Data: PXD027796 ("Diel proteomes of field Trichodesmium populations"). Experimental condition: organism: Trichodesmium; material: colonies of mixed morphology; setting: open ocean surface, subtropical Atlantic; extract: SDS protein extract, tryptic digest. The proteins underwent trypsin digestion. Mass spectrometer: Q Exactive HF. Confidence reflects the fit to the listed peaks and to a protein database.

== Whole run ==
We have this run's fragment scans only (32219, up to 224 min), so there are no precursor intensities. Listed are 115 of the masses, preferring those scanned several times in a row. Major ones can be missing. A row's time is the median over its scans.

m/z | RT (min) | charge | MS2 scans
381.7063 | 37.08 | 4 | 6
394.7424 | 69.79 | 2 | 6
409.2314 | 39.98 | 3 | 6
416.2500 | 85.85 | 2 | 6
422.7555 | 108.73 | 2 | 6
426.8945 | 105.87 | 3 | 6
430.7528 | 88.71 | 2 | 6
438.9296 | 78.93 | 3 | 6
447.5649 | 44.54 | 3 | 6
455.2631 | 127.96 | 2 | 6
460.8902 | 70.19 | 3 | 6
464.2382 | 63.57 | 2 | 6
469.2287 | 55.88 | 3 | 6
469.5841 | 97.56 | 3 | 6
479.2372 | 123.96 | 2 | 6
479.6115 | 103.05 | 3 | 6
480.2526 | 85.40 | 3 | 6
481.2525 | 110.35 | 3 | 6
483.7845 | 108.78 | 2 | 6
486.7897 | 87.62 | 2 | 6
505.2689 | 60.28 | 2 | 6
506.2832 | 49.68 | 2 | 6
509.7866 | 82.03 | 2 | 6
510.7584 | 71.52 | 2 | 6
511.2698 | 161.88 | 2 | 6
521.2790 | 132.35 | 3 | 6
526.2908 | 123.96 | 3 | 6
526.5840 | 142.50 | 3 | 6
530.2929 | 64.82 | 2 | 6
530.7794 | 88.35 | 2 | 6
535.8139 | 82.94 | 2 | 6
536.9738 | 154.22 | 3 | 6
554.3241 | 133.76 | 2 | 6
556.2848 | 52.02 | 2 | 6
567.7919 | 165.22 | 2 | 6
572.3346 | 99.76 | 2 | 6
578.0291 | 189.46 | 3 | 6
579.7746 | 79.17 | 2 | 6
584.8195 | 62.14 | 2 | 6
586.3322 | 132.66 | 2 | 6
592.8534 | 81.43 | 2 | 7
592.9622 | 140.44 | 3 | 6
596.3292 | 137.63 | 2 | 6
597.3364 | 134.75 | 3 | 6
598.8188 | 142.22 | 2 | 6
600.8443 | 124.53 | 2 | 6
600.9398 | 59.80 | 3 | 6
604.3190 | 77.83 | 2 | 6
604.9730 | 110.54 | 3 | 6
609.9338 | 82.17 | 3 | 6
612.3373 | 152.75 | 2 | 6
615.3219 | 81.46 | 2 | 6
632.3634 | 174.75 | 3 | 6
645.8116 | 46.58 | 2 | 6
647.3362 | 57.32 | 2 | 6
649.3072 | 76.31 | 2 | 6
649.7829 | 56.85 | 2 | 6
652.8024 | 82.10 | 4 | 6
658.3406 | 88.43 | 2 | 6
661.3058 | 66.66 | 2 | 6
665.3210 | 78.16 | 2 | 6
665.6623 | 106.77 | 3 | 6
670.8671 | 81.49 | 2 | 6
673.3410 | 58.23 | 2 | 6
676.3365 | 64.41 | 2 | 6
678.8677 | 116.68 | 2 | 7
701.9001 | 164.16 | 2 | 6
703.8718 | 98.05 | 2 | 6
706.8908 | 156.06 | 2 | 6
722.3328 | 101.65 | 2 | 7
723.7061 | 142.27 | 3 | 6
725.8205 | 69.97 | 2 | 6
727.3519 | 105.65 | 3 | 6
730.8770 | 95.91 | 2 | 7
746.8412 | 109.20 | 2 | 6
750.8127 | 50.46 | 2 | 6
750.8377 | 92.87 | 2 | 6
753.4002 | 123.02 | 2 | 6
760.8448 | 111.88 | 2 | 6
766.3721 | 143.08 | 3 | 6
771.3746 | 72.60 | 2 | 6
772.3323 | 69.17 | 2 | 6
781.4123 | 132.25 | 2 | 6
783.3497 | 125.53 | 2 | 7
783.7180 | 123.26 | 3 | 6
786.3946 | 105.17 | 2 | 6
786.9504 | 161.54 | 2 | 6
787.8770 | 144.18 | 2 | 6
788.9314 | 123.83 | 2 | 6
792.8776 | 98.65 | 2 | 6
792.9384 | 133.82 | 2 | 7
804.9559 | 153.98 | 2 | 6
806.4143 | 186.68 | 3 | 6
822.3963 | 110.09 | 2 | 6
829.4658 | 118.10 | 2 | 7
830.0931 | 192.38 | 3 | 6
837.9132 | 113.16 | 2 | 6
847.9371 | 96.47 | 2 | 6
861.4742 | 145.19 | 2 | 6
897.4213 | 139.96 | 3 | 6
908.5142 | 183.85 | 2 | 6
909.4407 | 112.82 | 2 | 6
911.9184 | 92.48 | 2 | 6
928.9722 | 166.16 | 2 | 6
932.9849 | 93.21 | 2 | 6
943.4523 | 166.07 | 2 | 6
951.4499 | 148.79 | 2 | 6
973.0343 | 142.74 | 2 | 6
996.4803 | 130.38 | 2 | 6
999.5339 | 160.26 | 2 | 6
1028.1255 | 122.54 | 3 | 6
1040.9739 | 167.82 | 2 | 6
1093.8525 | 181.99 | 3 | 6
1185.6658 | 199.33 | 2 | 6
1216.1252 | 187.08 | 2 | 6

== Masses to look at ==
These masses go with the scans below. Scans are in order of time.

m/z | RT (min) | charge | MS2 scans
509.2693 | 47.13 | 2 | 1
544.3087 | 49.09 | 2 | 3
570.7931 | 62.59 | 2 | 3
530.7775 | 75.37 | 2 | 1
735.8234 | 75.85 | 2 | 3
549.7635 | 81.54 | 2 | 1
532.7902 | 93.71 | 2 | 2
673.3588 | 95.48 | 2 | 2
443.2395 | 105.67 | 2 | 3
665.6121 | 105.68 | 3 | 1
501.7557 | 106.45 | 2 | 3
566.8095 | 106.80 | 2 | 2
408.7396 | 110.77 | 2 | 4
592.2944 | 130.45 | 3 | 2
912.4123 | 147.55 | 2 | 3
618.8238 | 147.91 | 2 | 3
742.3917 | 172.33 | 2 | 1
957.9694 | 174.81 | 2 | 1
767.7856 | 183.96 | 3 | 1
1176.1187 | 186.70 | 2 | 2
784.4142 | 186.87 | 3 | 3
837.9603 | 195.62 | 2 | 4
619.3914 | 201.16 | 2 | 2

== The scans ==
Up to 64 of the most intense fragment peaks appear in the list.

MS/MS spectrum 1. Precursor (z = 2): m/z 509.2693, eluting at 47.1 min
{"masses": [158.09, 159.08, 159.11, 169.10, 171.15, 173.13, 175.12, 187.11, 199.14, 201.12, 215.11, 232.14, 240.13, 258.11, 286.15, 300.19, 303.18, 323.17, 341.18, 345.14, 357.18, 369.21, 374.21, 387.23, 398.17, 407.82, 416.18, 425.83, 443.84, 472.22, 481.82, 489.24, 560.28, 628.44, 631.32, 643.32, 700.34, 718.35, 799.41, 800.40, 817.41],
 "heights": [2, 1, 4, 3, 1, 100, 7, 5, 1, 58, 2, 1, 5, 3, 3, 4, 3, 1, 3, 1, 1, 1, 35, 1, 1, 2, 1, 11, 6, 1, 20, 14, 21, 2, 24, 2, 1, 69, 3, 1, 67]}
Proposed peptide: VTVSLND[Carbamidomethyl]GR
Confidence: 0.70
Annotation:
m/z 158.09: y(1)-17
m/z 159.11: VS-28 internal
m/z 169.10: VS-18 internal
m/z 173.13: a(2)
m/z 175.12: y(1)
m/z 187.11: VS internal
m/z 201.12: b(2)
m/z 215.11: y(2)-17
m/z 232.14: y(2)
m/z 300.19: b(3)
m/z 369.21: b(4)-18
m/z 387.23: b(4)
m/z 631.32: y(5)
m/z 700.34: y(6)-18
m/z 718.35: y(6)
m/z 799.41: y(7)-18
m/z 800.40: y(7)-17
m/z 817.41: y(7)

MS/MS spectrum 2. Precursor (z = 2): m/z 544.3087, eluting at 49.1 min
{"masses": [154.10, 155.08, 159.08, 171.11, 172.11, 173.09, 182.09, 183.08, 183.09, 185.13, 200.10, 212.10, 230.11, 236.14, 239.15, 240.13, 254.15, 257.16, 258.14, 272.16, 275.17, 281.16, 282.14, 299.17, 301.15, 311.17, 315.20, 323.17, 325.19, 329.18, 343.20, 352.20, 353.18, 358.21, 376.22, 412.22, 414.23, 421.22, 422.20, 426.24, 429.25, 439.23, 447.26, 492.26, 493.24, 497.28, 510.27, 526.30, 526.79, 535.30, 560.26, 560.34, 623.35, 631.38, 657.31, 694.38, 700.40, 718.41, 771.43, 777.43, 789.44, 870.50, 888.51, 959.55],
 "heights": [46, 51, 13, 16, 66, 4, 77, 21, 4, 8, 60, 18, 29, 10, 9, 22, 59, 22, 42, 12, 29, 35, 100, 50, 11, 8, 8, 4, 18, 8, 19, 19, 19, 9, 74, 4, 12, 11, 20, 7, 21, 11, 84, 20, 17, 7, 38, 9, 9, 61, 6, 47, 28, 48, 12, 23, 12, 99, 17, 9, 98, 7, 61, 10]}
Proposed peptide: QAVASAIATQK
Confidence: 0.99
Annotation:
m/z 155.08: AT-18 internal
m/z 159.08: AS internal
m/z 171.11: AV internal
m/z 172.11: a(2)
m/z 173.09: AT internal
m/z 182.09: b(2)-18
m/z 183.08: b(2)-17
m/z 185.13: AI internal
m/z 200.10: b(2)
m/z 212.10: TQ-18 internal
m/z 230.11: TQ internal
m/z 257.16: y(2)-18
m/z 258.14: y(2)-17
m/z 272.16: y(5)-17^2+
m/z 275.17: y(2)
m/z 281.16: b(3)-18
m/z 282.14: b(3)-17
m/z 299.17: b(3)
m/z 301.15: ATQ internal
m/z 329.18: AVAS internal
m/z 343.20: ASAI internal
m/z 352.20: b(4)-18
m/z 353.18: b(4)-17
m/z 358.21: y(3)-18
m/z 376.22: y(3)
m/z 414.23: IATQ internal
m/z 429.25: y(4)-18
m/z 439.23: b(5)-18
m/z 447.26: y(4)
m/z 510.27: b(6)-18
m/z 535.30: p-18^2+
m/z 560.34: y(5)
m/z 623.35: b(7)-18
m/z 631.38: y(6)
m/z 694.38: b(8)-18
m/z 700.40: y(7)-18
m/z 718.41: y(7)
m/z 771.43: y(8)-18
m/z 789.44: y(8)
m/z 870.50: y(9)-18
m/z 888.51: y(9)
m/z 959.55: y(10)

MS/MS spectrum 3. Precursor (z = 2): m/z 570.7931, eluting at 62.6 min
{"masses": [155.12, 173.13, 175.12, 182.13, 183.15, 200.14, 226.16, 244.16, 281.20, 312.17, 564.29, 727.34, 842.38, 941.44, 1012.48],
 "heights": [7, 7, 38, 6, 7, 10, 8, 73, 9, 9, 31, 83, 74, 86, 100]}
Proposed peptide: KAVDYFQNR
Confidence: 0.99
Annotation:
m/z 175.12: y(1)
m/z 182.13: b(2)-18
m/z 200.14: b(2)
m/z 281.20: b(3)-18
m/z 564.29: y(4)
m/z 727.34: y(5)
m/z 842.38: y(6)
m/z 941.44: y(7)
m/z 1012.48: y(8)

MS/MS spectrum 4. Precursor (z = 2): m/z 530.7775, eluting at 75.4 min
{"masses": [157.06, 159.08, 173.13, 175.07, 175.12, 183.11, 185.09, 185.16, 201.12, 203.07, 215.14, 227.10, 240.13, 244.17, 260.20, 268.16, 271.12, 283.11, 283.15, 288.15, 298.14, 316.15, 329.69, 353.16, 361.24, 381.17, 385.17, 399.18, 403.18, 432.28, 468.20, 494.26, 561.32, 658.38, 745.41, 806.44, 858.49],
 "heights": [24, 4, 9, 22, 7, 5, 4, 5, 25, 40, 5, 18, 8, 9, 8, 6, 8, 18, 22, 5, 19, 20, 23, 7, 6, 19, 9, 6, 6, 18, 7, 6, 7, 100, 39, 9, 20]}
Proposed peptide: SDLSPEATLK
Confidence: 0.99
Annotation:
m/z 173.13: LS-28 internal
m/z 175.07: a(2)
m/z 183.11: LS-18 internal
m/z 185.09: SP internal
m/z 201.12: LS internal
m/z 203.07: b(2)
m/z 215.14: TL internal
m/z 227.10: PE internal
m/z 260.20: y(2)
m/z 288.15: a(3)
m/z 298.14: b(3)-18
m/z 316.15: b(3)
m/z 329.69: y(6)^2+
m/z 361.24: y(3)
m/z 385.17: b(4)-18
m/z 399.18: PEAT internal
m/z 403.18: b(4)
m/z 432.28: y(4)
m/z 561.32: y(5)
m/z 658.38: y(6)
m/z 745.41: y(7)
m/z 858.49: y(8)

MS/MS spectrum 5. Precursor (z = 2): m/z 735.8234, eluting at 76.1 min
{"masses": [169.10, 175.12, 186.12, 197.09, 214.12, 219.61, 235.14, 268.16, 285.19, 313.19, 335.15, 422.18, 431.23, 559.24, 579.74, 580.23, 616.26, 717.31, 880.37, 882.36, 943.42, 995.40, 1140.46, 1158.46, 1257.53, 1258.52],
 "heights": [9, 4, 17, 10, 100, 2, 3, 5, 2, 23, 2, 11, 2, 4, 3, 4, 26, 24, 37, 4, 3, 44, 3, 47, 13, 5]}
Proposed peptide: unidentified

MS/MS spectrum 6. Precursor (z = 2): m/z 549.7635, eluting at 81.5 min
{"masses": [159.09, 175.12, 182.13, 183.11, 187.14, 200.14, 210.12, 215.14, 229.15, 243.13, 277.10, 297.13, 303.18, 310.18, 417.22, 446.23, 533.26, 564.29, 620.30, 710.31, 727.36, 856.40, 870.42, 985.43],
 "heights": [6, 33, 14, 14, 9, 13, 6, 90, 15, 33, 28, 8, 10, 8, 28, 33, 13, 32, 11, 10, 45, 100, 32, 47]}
Proposed peptide: IEEYFNQR
Confidence: 0.99
Annotation:
m/z 175.12: y(1)
m/z 215.14: a(2)
m/z 243.13: b(2)
m/z 303.18: y(2)
m/z 417.22: y(3)
m/z 564.29: y(4)
m/z 727.36: y(5)
m/z 856.40: y(6)
m/z 985.43: y(7)

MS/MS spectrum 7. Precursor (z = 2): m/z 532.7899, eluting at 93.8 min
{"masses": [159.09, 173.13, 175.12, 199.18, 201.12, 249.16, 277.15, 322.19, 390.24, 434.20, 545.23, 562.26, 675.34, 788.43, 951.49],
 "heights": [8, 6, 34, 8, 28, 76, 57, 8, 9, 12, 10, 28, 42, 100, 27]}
Proposed peptide: IYLIQSGDR
Confidence: 0.99
Annotation:
m/z 175.12: y(1)
m/z 249.16: a(2)
m/z 277.15: b(2)
m/z 390.24: b(3)
m/z 434.20: y(4)
m/z 545.23: y(5)-17
m/z 562.26: y(5)
m/z 675.34: y(6)
m/z 788.43: y(7)
m/z 951.49: y(8)

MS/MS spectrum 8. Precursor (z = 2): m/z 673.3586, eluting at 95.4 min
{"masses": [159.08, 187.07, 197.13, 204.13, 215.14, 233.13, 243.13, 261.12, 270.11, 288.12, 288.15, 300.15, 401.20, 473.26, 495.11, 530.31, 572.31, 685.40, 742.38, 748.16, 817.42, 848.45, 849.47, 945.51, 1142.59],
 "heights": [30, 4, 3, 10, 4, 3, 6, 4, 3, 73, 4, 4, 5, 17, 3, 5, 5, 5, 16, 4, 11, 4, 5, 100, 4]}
Proposed peptide: TGQ[Deamidated]LPYLRPDGK
Confidence: 0.99
Annotation:
m/z 159.08: b(2)
m/z 187.07: GQ[Deamidated] internal
m/z 204.13: y(2)
m/z 215.14: Q[Deamidated]L-28 internal
m/z 233.13: PY-28 internal
m/z 243.13: Q[Deamidated]L internal
m/z 261.12: PY internal
m/z 270.11: b(3)-18
m/z 288.12: b(3)
m/z 300.15: GQ[Deamidated]L internal
m/z 401.20: b(4)
m/z 473.26: y(8)^2+
m/z 530.31: PYLR internal
m/z 572.31: y(5)
m/z 685.40: y(6)
m/z 742.38: PYLRPD internal
m/z 848.45: y(7)
m/z 945.51: y(8)
m/z 1142.59: b(10)

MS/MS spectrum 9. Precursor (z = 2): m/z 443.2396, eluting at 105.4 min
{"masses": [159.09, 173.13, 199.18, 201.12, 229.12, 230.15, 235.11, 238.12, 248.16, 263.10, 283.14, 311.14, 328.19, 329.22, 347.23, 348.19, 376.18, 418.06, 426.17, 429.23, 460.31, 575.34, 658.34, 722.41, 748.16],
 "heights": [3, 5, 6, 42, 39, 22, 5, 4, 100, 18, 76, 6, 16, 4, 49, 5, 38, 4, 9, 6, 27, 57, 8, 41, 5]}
Proposed peptide: YFDIVTK
Confidence: 0.99
Annotation:
m/z 173.13: VT-28 internal
m/z 201.12: VT internal
m/z 229.12: DI internal
m/z 230.15: y(2)-18
m/z 235.11: FD-28 internal
m/z 248.16: y(2)
m/z 263.10: FD internal
m/z 283.14: a(2)
m/z 311.14: b(2)
m/z 328.19: DIV internal
m/z 329.22: y(3)-18
m/z 347.23: y(3)
m/z 376.18: FDI internal
m/z 426.17: b(3)
m/z 429.23: DIVT internal
m/z 460.31: y(4)
m/z 575.34: y(5)
m/z 722.41: y(6)

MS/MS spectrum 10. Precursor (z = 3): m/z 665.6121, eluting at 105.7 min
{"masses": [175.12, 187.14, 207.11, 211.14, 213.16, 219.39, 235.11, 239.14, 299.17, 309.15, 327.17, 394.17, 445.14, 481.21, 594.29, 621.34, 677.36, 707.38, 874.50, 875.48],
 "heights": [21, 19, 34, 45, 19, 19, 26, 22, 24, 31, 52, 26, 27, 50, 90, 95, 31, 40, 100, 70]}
Proposed peptide: unknown

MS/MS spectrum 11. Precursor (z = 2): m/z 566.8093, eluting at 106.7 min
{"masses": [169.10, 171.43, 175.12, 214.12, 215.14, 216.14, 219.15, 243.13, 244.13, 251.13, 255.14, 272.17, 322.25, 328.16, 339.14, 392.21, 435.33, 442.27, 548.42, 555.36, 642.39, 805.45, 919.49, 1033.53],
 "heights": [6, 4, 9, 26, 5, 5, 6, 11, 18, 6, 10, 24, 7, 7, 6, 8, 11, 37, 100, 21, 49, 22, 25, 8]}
Proposed peptide: VNNYSLGLPR
Confidence: 0.99
Annotation:
m/z 175.12: y(1)
m/z 214.12: b(2)
m/z 255.14: y(2)-17
m/z 272.17: y(2)
m/z 328.16: b(3)
m/z 442.27: y(4)
m/z 555.36: y(5)
m/z 642.39: y(6)
m/z 805.45: y(7)
m/z 919.49: y(8)
m/z 1033.53: y(9)

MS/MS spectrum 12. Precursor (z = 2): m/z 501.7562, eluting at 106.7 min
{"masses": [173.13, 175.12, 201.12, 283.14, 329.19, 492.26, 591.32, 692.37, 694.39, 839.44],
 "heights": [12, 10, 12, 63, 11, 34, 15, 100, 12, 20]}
Proposed peptide: YFTVYGPR
Confidence: 0.99
Annotation:
m/z 173.13: TV-28 internal
m/z 175.12: y(1)
m/z 201.12: TV internal
m/z 283.14: a(2)
m/z 329.19: y(3)
m/z 492.26: y(4)
m/z 591.32: y(5)
m/z 692.37: y(6)
m/z 839.44: y(7)

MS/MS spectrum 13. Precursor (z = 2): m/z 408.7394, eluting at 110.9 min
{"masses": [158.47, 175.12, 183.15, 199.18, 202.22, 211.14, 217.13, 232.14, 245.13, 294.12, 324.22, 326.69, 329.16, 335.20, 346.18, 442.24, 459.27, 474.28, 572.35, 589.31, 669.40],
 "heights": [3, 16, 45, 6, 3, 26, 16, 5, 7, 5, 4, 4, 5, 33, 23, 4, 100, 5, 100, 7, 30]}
Proposed peptide: FPLLNGR
Confidence: 0.99
Annotation:
m/z 175.12: y(1)
m/z 183.15: PL-28 internal
m/z 211.14: PL internal
m/z 217.13: a(2)
m/z 232.14: y(2)
m/z 245.13: b(2)
m/z 324.22: PLL internal
m/z 326.69: y(6)-17^2+
m/z 329.16: y(3)-17
m/z 335.20: y(6)^2+
m/z 346.18: y(3)
m/z 442.24: y(4)-17
m/z 459.27: y(4)
m/z 572.35: y(5)
m/z 669.40: y(6)

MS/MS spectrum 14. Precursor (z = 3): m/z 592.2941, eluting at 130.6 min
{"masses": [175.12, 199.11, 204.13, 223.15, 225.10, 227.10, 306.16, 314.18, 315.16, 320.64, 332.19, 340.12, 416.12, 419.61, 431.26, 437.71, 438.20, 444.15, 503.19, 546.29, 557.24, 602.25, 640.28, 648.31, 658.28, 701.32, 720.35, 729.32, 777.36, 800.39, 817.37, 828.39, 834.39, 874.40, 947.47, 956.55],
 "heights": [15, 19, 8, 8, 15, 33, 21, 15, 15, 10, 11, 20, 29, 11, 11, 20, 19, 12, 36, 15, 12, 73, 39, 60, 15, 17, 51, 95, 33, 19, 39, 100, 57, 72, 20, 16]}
Proposed peptide: M[Oxidation]QD[Dehydrated]AITAVINSSDVQGK
Confidence: 0.80
Close rivals: M[Oxidation]QDAIT[Dehydrated]AVINSSDVQGK (prob. 0.05)
Annotation (first sequence):
m/z 204.13: y(2)
m/z 314.18: y(3)-18
m/z 315.16: y(3)-17
m/z 332.19: y(3)
m/z 431.26: y(4)
m/z 444.15: b(4)
m/z 546.29: y(5)
m/z 557.24: b(5)
m/z 640.28: b(6)-18
m/z 658.28: b(6)
m/z 720.35: y(7)
m/z 729.32: b(7)
m/z 800.39: a(8)
m/z 817.37: y(8)-17
m/z 828.39: b(8)
m/z 834.39: y(8)
m/z 947.47: y(9)

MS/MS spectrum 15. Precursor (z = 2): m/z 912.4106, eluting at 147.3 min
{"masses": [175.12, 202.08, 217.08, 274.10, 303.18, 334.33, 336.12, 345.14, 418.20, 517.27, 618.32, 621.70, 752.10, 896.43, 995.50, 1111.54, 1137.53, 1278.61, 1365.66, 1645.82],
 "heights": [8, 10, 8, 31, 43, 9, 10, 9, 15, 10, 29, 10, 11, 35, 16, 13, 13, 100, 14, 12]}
Proposed peptide: SEGANSPADVFMTVDAGR
Confidence: 0.99
Annotation:
m/z 175.12: y(1)
m/z 202.08: NS internal
m/z 217.08: b(2)
m/z 274.10: b(3)
m/z 303.18: y(3)
m/z 345.14: b(4)
m/z 418.20: y(4)
m/z 517.27: y(5)
m/z 618.32: y(6)
m/z 896.43: y(8)
m/z 995.50: y(9)
m/z 1278.61: y(12)
m/z 1365.66: y(13)

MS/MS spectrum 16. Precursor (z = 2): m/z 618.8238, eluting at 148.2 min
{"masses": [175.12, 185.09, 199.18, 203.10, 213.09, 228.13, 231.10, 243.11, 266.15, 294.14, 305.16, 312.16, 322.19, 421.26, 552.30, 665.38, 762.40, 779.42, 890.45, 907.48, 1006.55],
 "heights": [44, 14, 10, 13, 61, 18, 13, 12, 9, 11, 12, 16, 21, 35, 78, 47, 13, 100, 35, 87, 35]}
Proposed peptide: ETVQNLMVFR
Confidence: 0.99
Annotation:
m/z 175.12: y(1)
m/z 203.10: a(2)
m/z 213.09: b(2)-18
m/z 228.13: VQ internal
m/z 231.10: b(2)
m/z 243.11: QN internal
m/z 305.16: y(2)-17
m/z 312.16: b(3)-18
m/z 322.19: y(2)
m/z 421.26: y(3)
m/z 552.30: y(4)
m/z 665.38: y(5)
m/z 762.40: y(6)-17
m/z 779.42: y(6)
m/z 890.45: y(7)-17
m/z 907.48: y(7)
m/z 1006.55: y(8)

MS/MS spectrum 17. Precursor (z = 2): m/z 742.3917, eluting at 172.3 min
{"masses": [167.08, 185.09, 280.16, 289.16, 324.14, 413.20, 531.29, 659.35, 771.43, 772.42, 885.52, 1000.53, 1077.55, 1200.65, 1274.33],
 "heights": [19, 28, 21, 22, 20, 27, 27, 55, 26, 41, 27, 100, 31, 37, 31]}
Proposed peptide: DAPSLDLIQELNR
Confidence: 0.99
Annotation:
m/z 167.08: PS-18 internal
m/z 185.09: PS internal
m/z 289.16: y(2)
m/z 413.20: PSLD internal
m/z 531.29: y(4)
m/z 659.35: y(5)
m/z 772.42: y(6)
m/z 885.52: y(7)
m/z 1000.53: y(8)
m/z 1200.65: y(10)

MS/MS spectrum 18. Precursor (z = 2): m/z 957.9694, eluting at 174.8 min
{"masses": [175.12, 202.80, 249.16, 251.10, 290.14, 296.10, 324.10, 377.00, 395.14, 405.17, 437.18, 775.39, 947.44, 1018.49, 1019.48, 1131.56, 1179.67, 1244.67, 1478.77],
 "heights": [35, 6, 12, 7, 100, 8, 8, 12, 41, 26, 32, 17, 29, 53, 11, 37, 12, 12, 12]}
Proposed peptide: YIC[Carbamidomethyl]YALLAGDASVLN[Deamidated]DR
Confidence: 0.98
Annotation:
m/z 175.12: y(1)
m/z 249.16: a(2)
m/z 290.14: y(2)
m/z 296.10: C[Carbamidomethyl]Y-28 internal
m/z 324.10: C[Carbamidomethyl]Y internal
m/z 395.14: C[Carbamidomethyl]YA internal
m/z 405.17: y(3)
m/z 437.18: b(3)
m/z 775.39: y(7)
m/z 947.44: y(9)
m/z 1018.49: y(10)
m/z 1131.56: y(11)
m/z 1244.67: y(12)
m/z 1478.77: y(14)

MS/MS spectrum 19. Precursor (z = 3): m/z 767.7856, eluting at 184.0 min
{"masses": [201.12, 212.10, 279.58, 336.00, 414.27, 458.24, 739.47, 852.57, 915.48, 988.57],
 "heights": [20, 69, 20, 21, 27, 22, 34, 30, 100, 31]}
Proposed peptide: AKIEALLLPLPNLPSESTPIGK
Confidence: 0.30
Close rivals: AKIEALLLPLPNLPSESTPLGK (prob. 0.30)
Annotation (first sequence):
m/z 212.10: PN internal
m/z 414.27: y(4)
m/z 458.24: y(9)^2+
m/z 739.47: b(7)
m/z 852.57: b(8)
m/z 915.48: y(9)

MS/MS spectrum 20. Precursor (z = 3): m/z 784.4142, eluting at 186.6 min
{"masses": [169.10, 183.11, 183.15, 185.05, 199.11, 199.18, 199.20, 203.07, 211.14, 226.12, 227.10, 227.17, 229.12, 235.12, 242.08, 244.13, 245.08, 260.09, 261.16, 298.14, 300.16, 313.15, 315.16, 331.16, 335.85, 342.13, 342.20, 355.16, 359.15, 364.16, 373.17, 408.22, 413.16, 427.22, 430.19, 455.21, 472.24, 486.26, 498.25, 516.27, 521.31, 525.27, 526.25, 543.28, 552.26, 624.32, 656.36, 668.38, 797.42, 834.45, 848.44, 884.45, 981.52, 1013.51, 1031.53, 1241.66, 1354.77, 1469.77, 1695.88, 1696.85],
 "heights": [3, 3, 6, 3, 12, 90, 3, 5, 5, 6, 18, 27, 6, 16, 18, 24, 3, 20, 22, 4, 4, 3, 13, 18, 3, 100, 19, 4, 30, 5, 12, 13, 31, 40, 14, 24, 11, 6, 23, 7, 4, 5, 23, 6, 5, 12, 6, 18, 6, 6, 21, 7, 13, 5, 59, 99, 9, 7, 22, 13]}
Proposed peptide: LLDSGVAPEDIPLPHEFLFNK
Confidence: 0.99
Annotation:
m/z 169.10: AP internal
m/z 183.15: IP-28 internal
m/z 185.05: DS-18 internal
m/z 199.11: PE-28 internal
m/z 199.18: a(2)
m/z 203.07: DS internal
m/z 211.14: IP internal
m/z 227.10: PE internal
m/z 227.17: b(2)
m/z 229.12: LD internal
m/z 235.12: PH internal
m/z 242.08: DSG-18 internal
m/z 244.13: y(2)-17
m/z 245.08: ED internal
m/z 260.09: DSG internal
m/z 261.16: y(2)
m/z 315.16: SGVA internal
m/z 342.13: PED internal
m/z 342.20: b(3)
m/z 359.15: DSGV internal
m/z 373.17: LDSG internal
m/z 408.22: y(3)
m/z 413.16: APED internal
m/z 455.21: PEDI internal
m/z 486.26: b(5)
m/z 516.27: y(8)^2+
m/z 521.31: y(4)
m/z 624.32: PHEFL internal
m/z 656.36: b(7)
m/z 668.38: y(5)
m/z 797.42: y(6)
m/z 848.44: y(14)^2+
m/z 1013.51: y(8)-18
m/z 1031.53: y(8)
m/z 1241.66: y(10)
m/z 1354.77: y(11)
m/z 1469.77: y(12)
m/z 1695.88: y(14)

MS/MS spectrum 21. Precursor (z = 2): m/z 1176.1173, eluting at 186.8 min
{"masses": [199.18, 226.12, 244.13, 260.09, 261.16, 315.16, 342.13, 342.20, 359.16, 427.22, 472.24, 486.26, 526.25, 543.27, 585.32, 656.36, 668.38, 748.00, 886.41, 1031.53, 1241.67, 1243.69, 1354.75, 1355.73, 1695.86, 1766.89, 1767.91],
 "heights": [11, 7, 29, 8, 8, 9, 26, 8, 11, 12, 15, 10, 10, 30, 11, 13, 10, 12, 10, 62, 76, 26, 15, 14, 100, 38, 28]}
The same neutral mass as scan 20, in a different charge state and at about the same time. Recurring here: that scan's b(5), b(7), y(2), y(5), y(8), y(10), y(11) and y(14).
Proposed peptide: LLDSGVAPEDIPLPHEFLFNK
Confidence: 0.90
Annotation:
m/z 199.18: a(2)
m/z 244.13: y(2)-17
m/z 260.09: DSG internal
m/z 261.16: y(2)
m/z 315.16: SGVA internal
m/z 342.13: PED internal
m/z 342.20: b(3)
m/z 359.16: DSGV internal
m/z 486.26: b(5)
m/z 585.32: b(6)
m/z 656.36: b(7)
m/z 668.38: y(5)
m/z 1031.53: y(8)
m/z 1241.67: y(10)
m/z 1354.75: y(11)
m/z 1695.86: y(14)
m/z 1766.89: y(15)

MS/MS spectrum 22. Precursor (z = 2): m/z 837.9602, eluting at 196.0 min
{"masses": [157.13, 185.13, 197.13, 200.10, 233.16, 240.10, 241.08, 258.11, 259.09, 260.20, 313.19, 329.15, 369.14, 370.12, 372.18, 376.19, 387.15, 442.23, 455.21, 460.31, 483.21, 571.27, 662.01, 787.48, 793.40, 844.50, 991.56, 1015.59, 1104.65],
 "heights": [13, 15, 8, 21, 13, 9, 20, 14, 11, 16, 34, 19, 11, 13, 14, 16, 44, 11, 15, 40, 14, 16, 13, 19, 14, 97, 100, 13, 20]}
Proposed peptide: IAQEEIFGPVMSIIK
Confidence: 0.99
Annotation:
m/z 157.13: a(2)
m/z 185.13: b(2)
m/z 197.13: PV internal
m/z 200.10: AQ internal
m/z 240.10: QE-18 internal
m/z 258.11: QE internal
m/z 260.20: y(2)
m/z 313.19: b(3)
m/z 329.15: AQE internal
m/z 369.14: QEE-18 internal
m/z 372.18: EEI internal
m/z 387.15: QEE internal
m/z 442.23: b(4)
m/z 460.31: y(4)
m/z 571.27: b(5)
m/z 787.48: y(7)
m/z 844.50: y(8)
m/z 991.56: y(9)
m/z 1104.65: y(10)

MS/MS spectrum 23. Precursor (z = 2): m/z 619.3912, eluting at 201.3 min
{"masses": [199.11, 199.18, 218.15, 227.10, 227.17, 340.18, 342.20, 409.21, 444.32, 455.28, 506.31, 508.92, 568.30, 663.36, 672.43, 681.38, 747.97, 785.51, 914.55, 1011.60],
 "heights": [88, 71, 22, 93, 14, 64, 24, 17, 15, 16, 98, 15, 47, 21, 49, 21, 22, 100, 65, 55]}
Proposed peptide: LLPELLDILAK
Confidence: 0.99
Annotation:
m/z 199.11: PE-28 internal
m/z 199.18: a(2)
m/z 218.15: y(2)
m/z 227.10: PE internal
m/z 227.17: b(2)
m/z 340.18: LPE internal
m/z 342.20: LLD internal
m/z 444.32: y(4)
m/z 455.28: LLDI internal
m/z 506.31: y(9)^2+
m/z 568.30: PELLD internal
m/z 672.43: y(6)
m/z 681.38: PELLDI internal
m/z 785.51: y(7)
m/z 914.55: y(8)
m/z 1011.60: y(9)

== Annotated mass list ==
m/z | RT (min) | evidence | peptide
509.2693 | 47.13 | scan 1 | VTVSLND[Carbamidomethyl]GR (uncertain)
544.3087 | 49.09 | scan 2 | QAVASAIATQK
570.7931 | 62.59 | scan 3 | KAVDYFQNR
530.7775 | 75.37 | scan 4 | SDLSPEATLK
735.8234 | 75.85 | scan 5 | unassigned
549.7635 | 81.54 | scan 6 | IEEYFNQR
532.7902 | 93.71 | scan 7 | IYLIQSGDR
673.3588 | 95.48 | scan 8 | TGQ[Deamidated]LPYLRPDGK
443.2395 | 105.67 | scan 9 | YFDIVTK
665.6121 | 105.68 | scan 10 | unassigned
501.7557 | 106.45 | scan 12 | YFTVYGPR
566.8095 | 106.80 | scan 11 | VNNYSLGLPR
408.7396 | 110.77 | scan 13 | FPLLNGR
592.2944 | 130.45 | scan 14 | M[Oxidation]QD[Dehydrated]AITAVINSSDVQGK (site uncertain)
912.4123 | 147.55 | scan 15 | SEGANSPADVFMTVDAGR
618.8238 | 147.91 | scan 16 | ETVQNLMVFR
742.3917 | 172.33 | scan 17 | DAPSLDLIQELNR
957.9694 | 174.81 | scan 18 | YIC[Carbamidomethyl]YALLAGDASVLN[Deamidated]DR
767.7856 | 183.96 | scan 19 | AKIEALLLPLPNLPSESTPIGK (only a guess)
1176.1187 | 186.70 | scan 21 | LLDSGVAPEDIPLPHEFLFNK
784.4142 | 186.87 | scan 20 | LLDSGVAPEDIPLPHEFLFNK
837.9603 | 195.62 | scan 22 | IAQEEIFGPVMSIIK
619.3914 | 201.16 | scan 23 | LLPELLDILAK